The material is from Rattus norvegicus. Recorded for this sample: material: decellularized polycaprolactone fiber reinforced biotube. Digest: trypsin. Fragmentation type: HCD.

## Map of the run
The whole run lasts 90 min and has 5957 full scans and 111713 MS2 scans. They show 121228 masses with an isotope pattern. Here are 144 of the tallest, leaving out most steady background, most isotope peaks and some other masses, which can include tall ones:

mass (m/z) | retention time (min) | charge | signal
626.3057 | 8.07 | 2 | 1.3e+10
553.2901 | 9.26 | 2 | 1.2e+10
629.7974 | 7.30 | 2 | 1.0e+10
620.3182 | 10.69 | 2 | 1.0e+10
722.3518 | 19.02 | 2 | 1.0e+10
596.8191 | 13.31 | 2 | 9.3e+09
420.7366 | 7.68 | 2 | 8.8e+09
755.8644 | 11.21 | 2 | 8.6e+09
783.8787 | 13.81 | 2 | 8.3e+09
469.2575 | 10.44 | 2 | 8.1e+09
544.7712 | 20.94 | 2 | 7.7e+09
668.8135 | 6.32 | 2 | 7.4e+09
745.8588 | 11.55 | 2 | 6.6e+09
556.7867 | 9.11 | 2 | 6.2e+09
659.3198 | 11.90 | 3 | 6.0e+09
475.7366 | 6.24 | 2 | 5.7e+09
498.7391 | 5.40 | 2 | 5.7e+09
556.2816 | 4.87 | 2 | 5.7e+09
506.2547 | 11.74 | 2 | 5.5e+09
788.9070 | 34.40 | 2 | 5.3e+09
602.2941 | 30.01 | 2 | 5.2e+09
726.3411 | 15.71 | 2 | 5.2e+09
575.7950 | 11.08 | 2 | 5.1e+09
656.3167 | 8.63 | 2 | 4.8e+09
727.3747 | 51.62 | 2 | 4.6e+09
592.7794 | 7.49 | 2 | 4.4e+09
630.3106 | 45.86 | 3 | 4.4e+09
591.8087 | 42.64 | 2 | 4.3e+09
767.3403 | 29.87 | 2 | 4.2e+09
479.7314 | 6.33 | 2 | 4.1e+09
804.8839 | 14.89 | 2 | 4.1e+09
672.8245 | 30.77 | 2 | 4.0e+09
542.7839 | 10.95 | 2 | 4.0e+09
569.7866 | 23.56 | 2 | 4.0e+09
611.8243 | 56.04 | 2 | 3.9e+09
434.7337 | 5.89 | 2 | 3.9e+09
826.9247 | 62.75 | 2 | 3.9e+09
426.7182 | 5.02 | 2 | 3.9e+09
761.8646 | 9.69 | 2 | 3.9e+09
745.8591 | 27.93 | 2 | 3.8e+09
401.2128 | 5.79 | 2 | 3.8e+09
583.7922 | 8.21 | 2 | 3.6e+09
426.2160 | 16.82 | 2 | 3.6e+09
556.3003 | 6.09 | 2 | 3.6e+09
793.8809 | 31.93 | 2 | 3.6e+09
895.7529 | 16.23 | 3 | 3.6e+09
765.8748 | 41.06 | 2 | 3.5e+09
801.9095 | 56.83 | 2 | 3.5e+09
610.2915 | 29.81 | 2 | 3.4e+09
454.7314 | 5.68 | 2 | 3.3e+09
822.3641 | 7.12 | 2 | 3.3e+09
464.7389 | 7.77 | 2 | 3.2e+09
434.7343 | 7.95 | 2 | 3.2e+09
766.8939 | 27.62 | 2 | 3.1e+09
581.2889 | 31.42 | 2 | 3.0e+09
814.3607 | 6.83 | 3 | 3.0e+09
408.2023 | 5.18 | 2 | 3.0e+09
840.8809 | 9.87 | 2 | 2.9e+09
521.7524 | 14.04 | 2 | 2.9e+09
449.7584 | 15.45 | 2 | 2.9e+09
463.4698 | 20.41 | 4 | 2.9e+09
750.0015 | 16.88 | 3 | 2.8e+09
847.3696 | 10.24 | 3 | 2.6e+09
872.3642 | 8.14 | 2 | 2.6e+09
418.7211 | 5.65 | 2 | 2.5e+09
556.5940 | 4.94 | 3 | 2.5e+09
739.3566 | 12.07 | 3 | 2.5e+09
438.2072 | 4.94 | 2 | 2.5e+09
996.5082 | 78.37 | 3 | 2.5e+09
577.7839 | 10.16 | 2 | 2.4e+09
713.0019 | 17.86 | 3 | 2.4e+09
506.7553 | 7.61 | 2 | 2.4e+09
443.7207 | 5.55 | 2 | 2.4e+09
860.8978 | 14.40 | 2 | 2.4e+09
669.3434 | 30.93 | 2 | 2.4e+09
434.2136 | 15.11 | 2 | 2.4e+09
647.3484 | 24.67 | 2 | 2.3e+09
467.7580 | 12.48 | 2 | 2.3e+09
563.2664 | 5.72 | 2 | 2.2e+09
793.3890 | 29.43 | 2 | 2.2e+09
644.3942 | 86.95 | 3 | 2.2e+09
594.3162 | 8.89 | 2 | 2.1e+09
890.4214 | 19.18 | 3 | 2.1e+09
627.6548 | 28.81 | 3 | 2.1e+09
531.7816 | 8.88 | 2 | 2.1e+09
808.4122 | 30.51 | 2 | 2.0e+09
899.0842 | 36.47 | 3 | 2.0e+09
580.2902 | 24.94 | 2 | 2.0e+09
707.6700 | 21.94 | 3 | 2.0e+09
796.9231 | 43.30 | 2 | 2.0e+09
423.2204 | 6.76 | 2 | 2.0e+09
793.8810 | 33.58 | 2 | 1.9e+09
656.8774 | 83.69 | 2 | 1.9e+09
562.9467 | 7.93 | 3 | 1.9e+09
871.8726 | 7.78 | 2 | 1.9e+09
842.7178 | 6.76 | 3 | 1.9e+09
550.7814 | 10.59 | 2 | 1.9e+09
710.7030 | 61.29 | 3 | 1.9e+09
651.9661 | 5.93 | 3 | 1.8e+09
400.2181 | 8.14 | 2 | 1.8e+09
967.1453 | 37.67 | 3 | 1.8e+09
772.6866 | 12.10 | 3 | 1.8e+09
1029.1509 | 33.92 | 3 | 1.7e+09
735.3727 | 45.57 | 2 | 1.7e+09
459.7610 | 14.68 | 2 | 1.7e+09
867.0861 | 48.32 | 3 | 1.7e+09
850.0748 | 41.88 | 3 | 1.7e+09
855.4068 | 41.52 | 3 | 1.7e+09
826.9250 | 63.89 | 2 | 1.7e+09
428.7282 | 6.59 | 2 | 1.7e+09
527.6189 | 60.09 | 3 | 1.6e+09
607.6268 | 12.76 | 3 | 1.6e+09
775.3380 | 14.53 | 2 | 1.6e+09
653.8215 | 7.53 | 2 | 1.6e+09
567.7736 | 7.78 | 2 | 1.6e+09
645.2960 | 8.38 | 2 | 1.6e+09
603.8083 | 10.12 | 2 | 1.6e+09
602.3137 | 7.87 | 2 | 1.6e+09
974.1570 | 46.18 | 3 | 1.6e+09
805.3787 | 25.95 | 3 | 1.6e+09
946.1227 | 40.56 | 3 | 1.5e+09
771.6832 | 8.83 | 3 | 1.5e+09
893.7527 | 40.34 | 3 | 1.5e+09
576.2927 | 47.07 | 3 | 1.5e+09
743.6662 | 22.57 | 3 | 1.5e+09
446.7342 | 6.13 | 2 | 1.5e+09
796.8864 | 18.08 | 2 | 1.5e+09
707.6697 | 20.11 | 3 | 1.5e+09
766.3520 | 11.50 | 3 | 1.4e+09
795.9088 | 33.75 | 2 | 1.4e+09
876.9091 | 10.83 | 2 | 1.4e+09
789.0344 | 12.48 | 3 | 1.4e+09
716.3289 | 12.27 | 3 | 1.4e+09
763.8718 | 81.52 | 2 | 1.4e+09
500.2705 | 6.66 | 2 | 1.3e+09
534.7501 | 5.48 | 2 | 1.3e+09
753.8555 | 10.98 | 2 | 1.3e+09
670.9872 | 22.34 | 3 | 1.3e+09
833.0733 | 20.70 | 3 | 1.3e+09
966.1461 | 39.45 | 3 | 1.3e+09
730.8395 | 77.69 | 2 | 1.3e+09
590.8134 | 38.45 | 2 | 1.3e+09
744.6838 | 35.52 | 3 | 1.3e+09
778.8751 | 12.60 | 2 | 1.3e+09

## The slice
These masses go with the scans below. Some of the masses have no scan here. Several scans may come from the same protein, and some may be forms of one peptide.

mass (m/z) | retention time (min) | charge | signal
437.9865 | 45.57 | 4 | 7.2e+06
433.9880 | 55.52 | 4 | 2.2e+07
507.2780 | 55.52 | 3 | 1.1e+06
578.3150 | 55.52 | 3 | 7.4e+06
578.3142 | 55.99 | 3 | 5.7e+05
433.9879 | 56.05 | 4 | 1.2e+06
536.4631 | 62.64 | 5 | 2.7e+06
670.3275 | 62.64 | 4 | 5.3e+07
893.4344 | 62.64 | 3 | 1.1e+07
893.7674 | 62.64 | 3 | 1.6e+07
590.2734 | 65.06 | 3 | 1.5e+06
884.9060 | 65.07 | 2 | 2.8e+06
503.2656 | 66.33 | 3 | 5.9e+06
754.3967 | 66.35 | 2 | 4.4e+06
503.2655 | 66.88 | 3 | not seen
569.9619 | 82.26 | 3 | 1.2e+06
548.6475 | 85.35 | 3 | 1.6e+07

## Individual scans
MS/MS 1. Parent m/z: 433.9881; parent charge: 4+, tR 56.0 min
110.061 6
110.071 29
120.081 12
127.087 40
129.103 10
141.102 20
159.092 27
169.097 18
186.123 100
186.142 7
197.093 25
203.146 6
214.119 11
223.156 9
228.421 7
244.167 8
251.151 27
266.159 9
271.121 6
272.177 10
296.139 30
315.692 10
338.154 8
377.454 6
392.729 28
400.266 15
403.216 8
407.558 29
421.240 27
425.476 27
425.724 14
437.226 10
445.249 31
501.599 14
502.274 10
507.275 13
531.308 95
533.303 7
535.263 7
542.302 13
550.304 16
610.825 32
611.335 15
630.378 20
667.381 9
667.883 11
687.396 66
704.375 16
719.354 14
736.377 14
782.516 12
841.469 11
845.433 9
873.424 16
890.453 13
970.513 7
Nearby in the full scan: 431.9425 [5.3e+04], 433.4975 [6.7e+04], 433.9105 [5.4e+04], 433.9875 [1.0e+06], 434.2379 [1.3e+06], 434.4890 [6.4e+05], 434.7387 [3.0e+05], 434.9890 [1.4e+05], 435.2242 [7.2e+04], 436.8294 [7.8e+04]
Fragment annotation:
ion	m/z
y2+	244.167
y3+	400.266
y4+	531.308
y4++	266.159
y5+	630.378
y5++	315.692
y6+	687.396
y7++	392.729
y8+	841.469
y8++	421.240
y9+	970.513
y10++	542.302
y11++	610.825
y11+++	407.558
y12++	667.381
y12+++	445.249
y13+++	507.275
b2+	214.119
y1-H2O+	129.103
y10-H2O++	533.303
b2-NH3+	197.093
b13-H2O++	736.377
a2+	186.123
int(LH-CO)	223.156
int(LH)	251.151
imm. H	110.071
imm. W	159.092
y12++ isotope	667.883
Interpretation: NVWLHLEGPGVMRPK (very high, 99%)
Protein: Coagulation factor XIII A chain (F13a1, O08619)

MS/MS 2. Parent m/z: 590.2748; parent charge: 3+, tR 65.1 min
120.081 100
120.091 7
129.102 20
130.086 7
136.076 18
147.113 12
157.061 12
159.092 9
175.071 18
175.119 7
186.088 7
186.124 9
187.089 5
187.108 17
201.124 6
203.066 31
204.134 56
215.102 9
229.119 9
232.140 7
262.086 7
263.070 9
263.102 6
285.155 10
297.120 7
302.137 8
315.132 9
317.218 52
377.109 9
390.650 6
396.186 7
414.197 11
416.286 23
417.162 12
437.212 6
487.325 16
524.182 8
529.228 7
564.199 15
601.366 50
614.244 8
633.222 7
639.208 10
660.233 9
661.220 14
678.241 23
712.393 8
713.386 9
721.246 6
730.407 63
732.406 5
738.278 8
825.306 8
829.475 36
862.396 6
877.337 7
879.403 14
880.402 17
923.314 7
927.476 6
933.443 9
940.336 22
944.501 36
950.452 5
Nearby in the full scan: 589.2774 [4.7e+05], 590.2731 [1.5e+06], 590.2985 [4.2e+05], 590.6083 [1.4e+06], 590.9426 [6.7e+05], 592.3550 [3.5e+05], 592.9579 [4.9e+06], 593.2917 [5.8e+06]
Fragment annotation:
ion	m/z
y1+	147.113
y2+	204.134
y3+	317.218
y4+	416.286
y5+	487.325
y6+	601.366
y7+	730.407
y8+	829.475
y9+	944.501
b2+	203.066
b3+	302.137
b4+	417.162
b5+	564.199
b6+	678.241
b7+	825.306
b8+	940.336
y1-H2O+	129.102
y1-NH3+	130.086
y2-H2O+	186.124
y2-NH3+	187.108
y7-H2O+	712.393
y7-NH3+	713.386
y9-NH3+	927.476
b6-CH4SO+	614.244
b6-H2O+	660.233
b6-NH3+	661.220
b8-NH3+	923.314
a2+	175.071
int(NA)	186.088
int(VE-CO)	201.124
int(DV)	215.102
int(VE)	229.119
int(M[Oxidation]N)	262.086
int(DM[Oxidation])	263.070
int(FD)	263.102
int(NAV)	285.155
int(ENA-H2O)	297.120
int(ENA)	315.132
int(VENA)	414.197
int(DM[Oxidation]NF)	524.182
imm. F	120.081
Interpretation: SDVDM[Oxidation]NFDVENAVLGK (very high, 99%)
Protein: Coagulation factor XIII A chain (F13a1, O08619)

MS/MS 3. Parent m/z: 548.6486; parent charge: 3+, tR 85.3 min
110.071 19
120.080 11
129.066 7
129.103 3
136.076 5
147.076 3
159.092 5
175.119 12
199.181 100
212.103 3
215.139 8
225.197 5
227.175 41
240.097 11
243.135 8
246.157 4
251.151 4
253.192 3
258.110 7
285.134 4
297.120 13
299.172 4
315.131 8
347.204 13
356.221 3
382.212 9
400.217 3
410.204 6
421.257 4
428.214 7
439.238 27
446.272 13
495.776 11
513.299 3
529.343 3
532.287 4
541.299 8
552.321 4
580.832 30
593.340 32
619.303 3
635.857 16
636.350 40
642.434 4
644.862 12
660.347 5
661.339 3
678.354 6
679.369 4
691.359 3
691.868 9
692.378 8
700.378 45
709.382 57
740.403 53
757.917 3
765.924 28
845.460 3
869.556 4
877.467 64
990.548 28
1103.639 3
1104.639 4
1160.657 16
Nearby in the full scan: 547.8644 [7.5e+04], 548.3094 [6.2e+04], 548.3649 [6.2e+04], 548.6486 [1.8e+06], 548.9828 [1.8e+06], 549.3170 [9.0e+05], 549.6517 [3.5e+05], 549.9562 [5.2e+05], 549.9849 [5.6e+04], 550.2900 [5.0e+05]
Fragment annotation:
ion	m/z
y1+	175.119
y2+	246.157
y3+	347.204
y4+	446.272
y5+	593.340
y6+	740.403
y7+	877.467
y7++	439.238
y8+	990.548
y8++	495.776
y9+	1103.639
y9++	552.321
y10+	1160.657
y10++	580.832
y11++	644.862
y12++	709.382
y13++	765.924
b2+	227.175
b3+	356.221
b5+	541.299
y11-H2O++	635.857
y11-NH3++	636.350
y12-H2O++	700.378
a2+	199.181
a5+	513.299
int(LE-CO)	215.139
int(EQ-H2O)	240.097
int(LE)	243.135
int(LH)	251.151
int(EQ)	258.110
int(HF)	285.134
int(EQG-H2O)	297.120
int(QGL)	299.172
int(EQG)	315.131
int(GLLH)	421.257
int(LEQG)	428.214
imm. H	110.071
imm. F	120.080
y9+ isotope	1104.639
Interpretation: LLEQGLLHFFVTAR (very high, 99%)
Protein: Coagulation factor XIII A chain (F13a1, O08619)

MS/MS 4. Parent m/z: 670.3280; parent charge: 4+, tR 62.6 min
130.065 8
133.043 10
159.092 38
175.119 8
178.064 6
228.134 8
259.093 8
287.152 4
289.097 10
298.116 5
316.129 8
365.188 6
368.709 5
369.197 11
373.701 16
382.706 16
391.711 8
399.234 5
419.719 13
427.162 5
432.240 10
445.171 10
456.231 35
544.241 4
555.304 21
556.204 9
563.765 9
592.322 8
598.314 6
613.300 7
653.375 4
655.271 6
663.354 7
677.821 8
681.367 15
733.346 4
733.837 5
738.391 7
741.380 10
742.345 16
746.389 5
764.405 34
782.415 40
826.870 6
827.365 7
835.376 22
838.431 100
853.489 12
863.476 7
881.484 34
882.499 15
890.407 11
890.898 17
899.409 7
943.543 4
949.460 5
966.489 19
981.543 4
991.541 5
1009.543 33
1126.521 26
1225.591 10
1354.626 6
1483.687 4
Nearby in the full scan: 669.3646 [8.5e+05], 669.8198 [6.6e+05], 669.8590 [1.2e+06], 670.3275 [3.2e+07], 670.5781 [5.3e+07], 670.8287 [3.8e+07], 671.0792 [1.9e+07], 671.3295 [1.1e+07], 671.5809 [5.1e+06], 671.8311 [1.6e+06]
Fragment annotation:
ion	m/z
y1+	175.119
y3+	369.197
y4+	456.231
y5+	555.304
y6+	741.380
y7+	838.431
y7++	419.719
y8+	966.489
y9+	1126.521
y9++	563.765
y10+	1225.591
y10++	613.300
y11+	1354.626
y11++	677.821
y12+	1483.687
y12++	742.345
y13++	835.376
y14++	899.409
b3+	399.234
b6+	681.367
b7+	782.415
b7++	391.711
b8+	881.484
b9+	1009.543
b10++	598.314
y8-NH3+	949.460
y13-NH3++	826.870
y14-H2O++	890.407
y14-NH3++	890.898
b5-H2O+	592.322
b6-H2O+	663.354
b7-H2O+	764.405
b7-H2O++	382.706
b8-H2O+	863.476
b8-H2O++	432.240
b9-H2O+	991.541
a6+	653.375
a8+	853.489
a9+	981.543
int(VQ)	228.134
int(EE)	259.093
int(C[Carbamidomethyl]Q)	289.097
int(WE-H2O)	298.116
int(WE)	316.129
int(WEE-H2O)	427.162
int(WEE)	445.171
int(WEEV)	544.241
imm. C(cam)	133.043
imm. W	159.092
y13-NH3++ isotope	827.365
Interpretation: EIRPNATVQWEEVC[Carbamidomethyl]QPWVSGHR (very high, 99%)
Protein: Coagulation factor XIII A chain (F13a1, O08619)

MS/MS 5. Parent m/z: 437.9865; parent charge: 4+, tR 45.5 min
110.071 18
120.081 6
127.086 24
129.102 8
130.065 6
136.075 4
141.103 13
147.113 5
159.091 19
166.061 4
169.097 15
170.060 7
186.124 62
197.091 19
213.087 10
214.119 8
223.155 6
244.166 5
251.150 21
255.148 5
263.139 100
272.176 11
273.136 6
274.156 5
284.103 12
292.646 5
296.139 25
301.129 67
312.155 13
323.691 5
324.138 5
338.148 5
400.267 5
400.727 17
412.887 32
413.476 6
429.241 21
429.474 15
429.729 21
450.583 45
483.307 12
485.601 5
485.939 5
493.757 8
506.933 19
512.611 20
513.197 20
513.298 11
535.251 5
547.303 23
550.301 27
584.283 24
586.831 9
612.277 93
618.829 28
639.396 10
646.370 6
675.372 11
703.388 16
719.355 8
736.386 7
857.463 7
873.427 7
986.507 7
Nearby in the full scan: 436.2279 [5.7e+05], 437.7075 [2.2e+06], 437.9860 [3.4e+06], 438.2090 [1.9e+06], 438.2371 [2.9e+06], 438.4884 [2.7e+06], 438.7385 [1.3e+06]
Compared with scan 1, this peptide measures about 15.99 Da heavier. Shared peaks include that scan's b2+, y2+ and y3+. Moved by the same mass, divided by the ion's charge: that scan's y4+ to 547.303, y4++ to 274.156, y5+ to 646.370, y5++ to 323.691, y6+ to 703.388.
Fragment annotation:
ion	m/z
y1+	147.113
y2+	244.166
y3+	400.267
y4+	547.303
y4++	274.156
y5+	646.370
y5++	323.691
y6+	703.388
y7++	400.727
y8+	857.463
y8++	429.241
y9+	986.507
y9++	493.757
y10++	550.301
y11++	618.829
y11+++	412.887
y12++	675.372
y12+++	450.583
y13+++	512.611
b2+	214.119
y1-H2O+	129.102
y4-CH4SO+	483.307
y6-CH4SO+	639.396
y11-CH4SO++	586.831
b2-NH3+	197.091
a2+	186.124
imm. H	110.071
imm. W	159.091
Interpretation: NVWLHLEGPGVM[Oxidation]RPK (very high, 99%)
Protein: Coagulation factor XIII A chain (F13a1, O08619)

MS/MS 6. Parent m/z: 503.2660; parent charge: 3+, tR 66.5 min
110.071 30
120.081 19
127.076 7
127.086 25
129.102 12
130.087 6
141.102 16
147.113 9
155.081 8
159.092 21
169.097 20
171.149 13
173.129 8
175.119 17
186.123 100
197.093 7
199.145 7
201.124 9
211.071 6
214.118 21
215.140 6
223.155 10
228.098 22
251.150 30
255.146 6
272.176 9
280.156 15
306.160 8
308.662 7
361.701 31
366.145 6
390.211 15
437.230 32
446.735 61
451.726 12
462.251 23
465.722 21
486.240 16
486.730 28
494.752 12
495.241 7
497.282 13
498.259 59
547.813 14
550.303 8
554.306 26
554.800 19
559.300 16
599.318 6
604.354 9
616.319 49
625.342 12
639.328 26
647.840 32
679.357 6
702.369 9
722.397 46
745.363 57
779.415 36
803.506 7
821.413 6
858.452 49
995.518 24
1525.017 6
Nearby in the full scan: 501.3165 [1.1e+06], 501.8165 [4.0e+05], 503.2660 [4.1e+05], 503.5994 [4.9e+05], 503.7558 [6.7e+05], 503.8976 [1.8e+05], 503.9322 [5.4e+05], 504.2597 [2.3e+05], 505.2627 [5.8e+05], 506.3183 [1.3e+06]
Compared with scan 1, this peptide measures about 225.15 Da lighter. Recurring here: scan 1's b2+. Moved by the same mass, divided by the ion's charge: that scan's y3+ to 175.119 (y1+ here), y4+ to 306.160 (y2+ here), y6+ to 462.251 (y4+ here), y7++ to 280.156 (y5++ here), y8+ to 616.319 (y6+ here).
Fragment annotation:
ion	m/z
y1+	175.119
y2+	306.160
y4+	462.251
y5+	559.300
y5++	280.156
y6+	616.319
y6++	308.662
y7+	745.363
y8+	858.452
y9+	995.518
y9++	498.259
y10++	554.800
y11++	647.840
b2+	214.118
b7++	446.735
y11-NH3++	639.328
b2-NH3+	197.093
a2+	186.123
int(GP-CO)	127.086
int(GP)	155.081
int(LH-CO)	223.155
int(LH)	251.150
int(WLH)	437.230
imm. H	110.071
imm. W	159.092
Interpretation: NVWLHLEGPGVMR (very high, 99%)
Protein: Coagulation factor XIII A chain (F13a1, O08619)

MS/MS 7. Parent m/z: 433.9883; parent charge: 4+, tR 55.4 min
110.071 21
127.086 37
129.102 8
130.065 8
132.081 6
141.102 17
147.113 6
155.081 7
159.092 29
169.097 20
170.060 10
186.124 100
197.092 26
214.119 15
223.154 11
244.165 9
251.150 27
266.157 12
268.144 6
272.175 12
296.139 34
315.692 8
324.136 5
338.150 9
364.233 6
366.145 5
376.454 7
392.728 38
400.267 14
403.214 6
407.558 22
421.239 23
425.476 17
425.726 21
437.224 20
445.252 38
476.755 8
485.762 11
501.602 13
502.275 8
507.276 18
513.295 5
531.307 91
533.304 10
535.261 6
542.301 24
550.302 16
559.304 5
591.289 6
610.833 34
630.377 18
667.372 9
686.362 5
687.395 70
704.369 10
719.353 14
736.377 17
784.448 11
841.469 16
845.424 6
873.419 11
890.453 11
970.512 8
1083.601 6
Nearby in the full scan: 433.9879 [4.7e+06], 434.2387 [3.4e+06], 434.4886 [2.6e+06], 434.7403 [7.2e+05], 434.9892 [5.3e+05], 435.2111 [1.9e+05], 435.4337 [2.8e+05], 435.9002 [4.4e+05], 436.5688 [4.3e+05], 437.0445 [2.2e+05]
The same precursor as scan 1. The peaks in common include that scan's y8++, y9+, y10++, y11++, y11+++, y12++, y12+++ and y13+++.
Fragment annotation:
ion	m/z
y1+	147.113
y2+	244.165
y3+	400.267
y4+	531.307
y4++	266.157
y5+	630.377
y5++	315.692
y6+	687.395
y7+	784.448
y7++	392.728
y8+	841.469
y8++	421.239
y9+	970.512
y9++	485.762
y10+	1083.601
y10++	542.301
y11++	610.833
y11+++	407.558
y12++	667.372
y12+++	445.252
y13+++	507.276
b2+	214.119
y1-H2O+	129.102
y4-H2O+	513.295
y9-H2O++	476.755
y10-H2O++	533.304
b2-NH3+	197.092
b13-H2O++	736.377
a2+	186.124
int(GP-CO)	127.086
int(GP)	155.081
int(LH-CO)	223.154
int(LH)	251.150
int(LHL)	364.233
imm. H	110.071
imm. W	159.092
Interpretation: NVWLHLEGPGVMRPK (very high, 99%)
Protein: Coagulation factor XIII A chain (F13a1, O08619)

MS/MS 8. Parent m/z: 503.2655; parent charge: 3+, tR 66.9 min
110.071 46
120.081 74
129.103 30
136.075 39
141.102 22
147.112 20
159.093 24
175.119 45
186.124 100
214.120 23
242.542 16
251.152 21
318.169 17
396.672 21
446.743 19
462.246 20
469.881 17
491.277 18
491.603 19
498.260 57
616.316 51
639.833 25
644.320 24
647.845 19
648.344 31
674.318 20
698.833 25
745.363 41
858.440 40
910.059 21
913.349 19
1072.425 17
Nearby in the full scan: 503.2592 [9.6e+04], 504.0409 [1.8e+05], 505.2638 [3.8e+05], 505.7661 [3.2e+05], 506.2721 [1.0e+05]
Same precursor as scan 6 and at about the same time. The peaks in common include scan 6's b7++, y1+, y4+, y6+, y7+, y8+, y9++ and y11++.
Fragment annotation:
ion	m/z
y1+	175.119
y4+	462.246
y6+	616.316
y7+	745.363
y8+	858.440
y9++	498.260
y11++	647.845
b2+	214.120
b7++	446.743
a2+	186.124
int(LH)	251.152
imm. H	110.071
imm. W	159.093
y11++ isotope	648.344
Interpretation: NVWLHLEGPGVMR (very high, 99%)
Protein: Coagulation factor XIII A chain (F13a1, O08619)

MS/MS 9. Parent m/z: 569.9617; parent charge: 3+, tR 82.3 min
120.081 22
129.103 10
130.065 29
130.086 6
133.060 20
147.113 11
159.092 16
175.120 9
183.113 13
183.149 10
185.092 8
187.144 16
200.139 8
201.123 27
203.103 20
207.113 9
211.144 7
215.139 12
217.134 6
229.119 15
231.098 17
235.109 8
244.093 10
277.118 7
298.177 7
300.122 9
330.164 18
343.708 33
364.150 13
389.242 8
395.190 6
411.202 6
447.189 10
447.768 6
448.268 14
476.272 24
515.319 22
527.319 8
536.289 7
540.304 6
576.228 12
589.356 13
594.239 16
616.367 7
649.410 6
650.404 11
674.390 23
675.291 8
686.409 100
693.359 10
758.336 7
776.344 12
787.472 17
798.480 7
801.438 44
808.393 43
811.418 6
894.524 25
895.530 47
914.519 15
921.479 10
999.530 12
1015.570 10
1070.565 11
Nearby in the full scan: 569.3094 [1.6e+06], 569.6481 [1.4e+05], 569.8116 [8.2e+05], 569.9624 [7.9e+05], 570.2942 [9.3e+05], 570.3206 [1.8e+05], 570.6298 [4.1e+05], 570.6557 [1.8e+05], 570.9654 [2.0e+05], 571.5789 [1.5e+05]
Fragment annotation:
ion	m/z
y1+	147.113
y3+	389.242
y4+	476.272
y5+	589.356
y6+	686.409
y6++	343.708
y7+	801.438
y8+	914.519
y9+	1015.570
b2+	231.098
b5+	594.239
y1-H2O+	129.103
y1-NH3+	130.086
b3-H2O+	300.122
b4-H2O+	447.189
b5-H2O+	576.228
b7-H2O+	776.344
a2+	203.103
int(PLS)	298.177
int(EVT)	330.164
int(ESF)	364.150
int(PLSLE)	540.304
imm. F	120.081
Interpretation: TESFEVTLDPLSLEK (very high, 99%)
Protein: Coagulation factor XIII A chain (F13a1, O08619)
Likely also present: KADIVFLLDGSINFR, 3+, precursor 569.99. Ions: y1+ 175.120, b2+ 200.139, b5+ 527.319, b6+ 674.390, b7+ 787.472, y7+ 808.393, y8+ 921.479

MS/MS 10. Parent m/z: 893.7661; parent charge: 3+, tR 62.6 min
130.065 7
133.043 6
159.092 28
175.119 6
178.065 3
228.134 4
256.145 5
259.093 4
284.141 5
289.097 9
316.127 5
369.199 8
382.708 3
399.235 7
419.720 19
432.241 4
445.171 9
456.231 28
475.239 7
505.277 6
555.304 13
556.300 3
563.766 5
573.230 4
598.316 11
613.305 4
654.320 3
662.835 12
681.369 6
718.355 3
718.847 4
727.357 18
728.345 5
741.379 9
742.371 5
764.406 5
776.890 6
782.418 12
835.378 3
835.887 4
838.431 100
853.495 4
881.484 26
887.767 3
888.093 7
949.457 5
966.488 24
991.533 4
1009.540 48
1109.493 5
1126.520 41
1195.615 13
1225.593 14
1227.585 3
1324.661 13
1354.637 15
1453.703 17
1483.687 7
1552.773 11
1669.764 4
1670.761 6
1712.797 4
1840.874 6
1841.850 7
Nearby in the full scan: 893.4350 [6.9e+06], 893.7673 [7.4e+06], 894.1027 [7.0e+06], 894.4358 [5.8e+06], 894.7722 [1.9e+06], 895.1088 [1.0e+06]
Fragment annotation:
ion	m/z
y1+	175.119
y3+	369.199
y4+	456.231
y5+	555.304
y6+	741.379
y7+	838.431
y7++	419.720
y8+	966.488
y9+	1126.520
y9++	563.766
y10+	1225.593
y10++	613.305
y11+	1354.637
y12+	1483.687
y13+	1669.764
y13++	835.378
b3+	399.235
b6+	681.369
b7+	782.418
b8+	881.484
b9+	1009.540
b9++	505.277
b10+	1195.615
b10++	598.316
b11+	1324.661
b11++	662.835
b12+	1453.703
b12++	727.357
b13+	1552.773
b13++	776.890
b14+	1712.797
b15+	1840.874
y8-NH3+	949.457
y8-NH3++	475.239
y9-NH3+	1109.493
b7-H2O+	764.406
b7-H2O++	382.708
b8-H2O++	432.241
b9-H2O+	991.533
b11-NH3++	654.320
b12-H2O++	718.355
b12-NH3++	718.847
a8+	853.495
parent-NH3+++	887.767
int(VQ)	228.134
int(PW-CO)	256.145
int(EE)	259.093
int(PW)	284.141
int(C[Carbamidomethyl]Q)	289.097
int(WE)	316.127
int(WEE)	445.171
int(QWEE)	573.230
imm. C(cam)	133.043
imm. W	159.092
y13++ isotope	835.887
y13+ isotope	1670.761
Interpretation: EIRPNATVQWEEVC[Carbamidomethyl]QPWVSGHR selected as M+1 (very high, 99%)
Protein: Coagulation factor XIII A chain (F13a1, O08619)

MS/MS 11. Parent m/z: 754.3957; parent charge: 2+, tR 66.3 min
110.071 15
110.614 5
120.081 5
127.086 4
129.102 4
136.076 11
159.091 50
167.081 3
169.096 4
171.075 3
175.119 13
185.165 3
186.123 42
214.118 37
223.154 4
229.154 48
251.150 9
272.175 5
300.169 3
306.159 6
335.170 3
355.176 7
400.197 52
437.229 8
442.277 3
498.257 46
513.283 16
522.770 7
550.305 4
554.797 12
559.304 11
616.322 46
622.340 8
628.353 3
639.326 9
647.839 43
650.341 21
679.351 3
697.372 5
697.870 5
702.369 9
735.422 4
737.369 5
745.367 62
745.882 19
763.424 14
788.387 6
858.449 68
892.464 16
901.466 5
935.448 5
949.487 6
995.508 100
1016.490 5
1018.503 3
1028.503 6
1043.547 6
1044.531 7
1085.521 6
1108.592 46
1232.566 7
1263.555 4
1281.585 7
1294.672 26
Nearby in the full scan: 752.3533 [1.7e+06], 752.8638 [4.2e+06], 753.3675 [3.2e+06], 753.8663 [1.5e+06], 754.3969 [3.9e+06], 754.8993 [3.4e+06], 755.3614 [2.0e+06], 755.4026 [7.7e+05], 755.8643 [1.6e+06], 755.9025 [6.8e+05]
Same neutral mass as scan 6, in a different charge state and at about the same time. Recurring here: that scan's y5+, y6+, y7+, y8+, y9+, y9++, y10++ and y11++.
Fragment annotation:
ion	m/z
y1+	175.119
y2+	306.159
y5+	559.304
y6+	616.322
y7+	745.367
y8+	858.449
y9+	995.508
y9++	498.257
y10+	1108.592
y10++	554.797
y11+	1294.672
y11++	647.839
y12++	697.372
b2+	214.118
b3+	400.197
b4+	513.283
b5+	650.341
b6+	763.424
b7+	892.464
b8+	949.487
y11-NH3++	639.326
a2+	186.123
parent-NH3++	745.882
int(LH-CO)	223.154
int(LH)	251.150
int(WL-CO)	272.175
int(WL)	300.169
int(WLH)	437.229
imm. H	110.071
imm. W	159.091
y12++ isotope	697.870
Interpretation: NVWLHLEGPGVMR (very high, 99%)
Protein: Coagulation factor XIII A chain (F13a1, O08619)

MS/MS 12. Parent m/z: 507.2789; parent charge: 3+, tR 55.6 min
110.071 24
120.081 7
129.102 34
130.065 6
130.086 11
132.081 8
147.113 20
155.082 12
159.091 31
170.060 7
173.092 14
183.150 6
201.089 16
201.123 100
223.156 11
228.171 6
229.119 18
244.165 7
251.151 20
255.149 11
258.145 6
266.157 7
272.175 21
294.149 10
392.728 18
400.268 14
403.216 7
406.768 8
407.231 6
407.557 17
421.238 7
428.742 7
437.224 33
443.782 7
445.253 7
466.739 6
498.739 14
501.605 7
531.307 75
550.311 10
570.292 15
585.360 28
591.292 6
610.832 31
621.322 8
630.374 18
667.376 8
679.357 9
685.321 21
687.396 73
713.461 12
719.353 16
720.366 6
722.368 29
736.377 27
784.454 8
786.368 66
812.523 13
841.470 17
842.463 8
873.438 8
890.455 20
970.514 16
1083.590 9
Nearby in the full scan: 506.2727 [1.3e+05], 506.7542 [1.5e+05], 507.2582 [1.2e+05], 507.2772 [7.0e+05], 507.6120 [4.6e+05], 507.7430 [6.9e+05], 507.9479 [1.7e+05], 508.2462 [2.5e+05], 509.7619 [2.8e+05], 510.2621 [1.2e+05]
Against scan 1, this peptide measures about 213.11 Da lighter. Shared peaks include scan 1's y7++, y8+, y8++, y9+, y11++, y11+++, y12++ and y12+++.
Fragment annotation:
ion	m/z
y1+	147.113
y2+	244.165
y3+	400.268
y4+	531.307
y4++	266.157
y5+	630.374
y6+	687.396
y7+	784.454
y7++	392.728
y8+	841.470
y8++	421.238
y9+	970.514
y10+	1083.590
y11++	610.832
y11+++	407.557
y12++	667.376
y12+++	445.253
b3+	437.224
b4+	550.311
b5+	679.357
b6+	736.377
b8+	890.455
y1-H2O+	129.102
y1-NH3+	130.086
a2+	272.175
parent-NH3+++	501.605
int(GP)	155.082
int(LH-CO)	223.156
int(LH)	251.151
imm. H	110.071
imm. W	159.091
Interpretation: WLHLEGPGVMRPK (very high, 99%)
Protein: Coagulation factor XIII A chain (F13a1, O08619)

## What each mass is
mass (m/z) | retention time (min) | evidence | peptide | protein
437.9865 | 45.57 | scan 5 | NVWLHLEGPGVM[Oxidation]RPK | F13a1
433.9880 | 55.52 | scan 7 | NVWLHLEGPGVMRPK | F13a1
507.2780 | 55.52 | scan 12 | WLHLEGPGVMRPK | F13a1
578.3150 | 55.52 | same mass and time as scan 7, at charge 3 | NVWLHLEGPGVMRPK | F13a1
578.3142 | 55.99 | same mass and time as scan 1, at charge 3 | NVWLHLEGPGVMRPK | F13a1
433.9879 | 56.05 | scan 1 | NVWLHLEGPGVMRPK | F13a1
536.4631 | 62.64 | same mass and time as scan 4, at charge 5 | EIRPNATVQWEEVC[Carbamidomethyl]QPWVSGHR | F13a1
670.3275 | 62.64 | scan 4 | EIRPNATVQWEEVC[Carbamidomethyl]QPWVSGHR | F13a1
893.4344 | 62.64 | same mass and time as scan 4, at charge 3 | EIRPNATVQWEEVC[Carbamidomethyl]QPWVSGHR | F13a1
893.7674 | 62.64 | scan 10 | EIRPNATVQWEEVC[Carbamidomethyl]QPWVSGHR selected as M+1 | F13a1
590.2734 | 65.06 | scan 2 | SDVDM[Oxidation]NFDVENAVLGK | F13a1
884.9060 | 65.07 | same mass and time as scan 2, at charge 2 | SDVDM[Oxidation]NFDVENAVLGK | F13a1
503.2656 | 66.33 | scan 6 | NVWLHLEGPGVMR | F13a1
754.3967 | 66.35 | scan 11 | NVWLHLEGPGVMR | F13a1
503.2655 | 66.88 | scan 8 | NVWLHLEGPGVMR | F13a1
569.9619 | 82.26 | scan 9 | TESFEVTLDPLSLEK | F13a1
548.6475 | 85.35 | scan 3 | LLEQGLLHFFVTAR | F13a1

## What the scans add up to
- Scans 1, 2, 3, 4, 5, 6, 7, 8, 9, 10, 11 and 12: 7 peptides of Coagulation factor XIII A chain (F13a1, O08619). These scans cover residues 517-532, 571-585, 599-612, 663-677 and 683-704 of its 732 residues.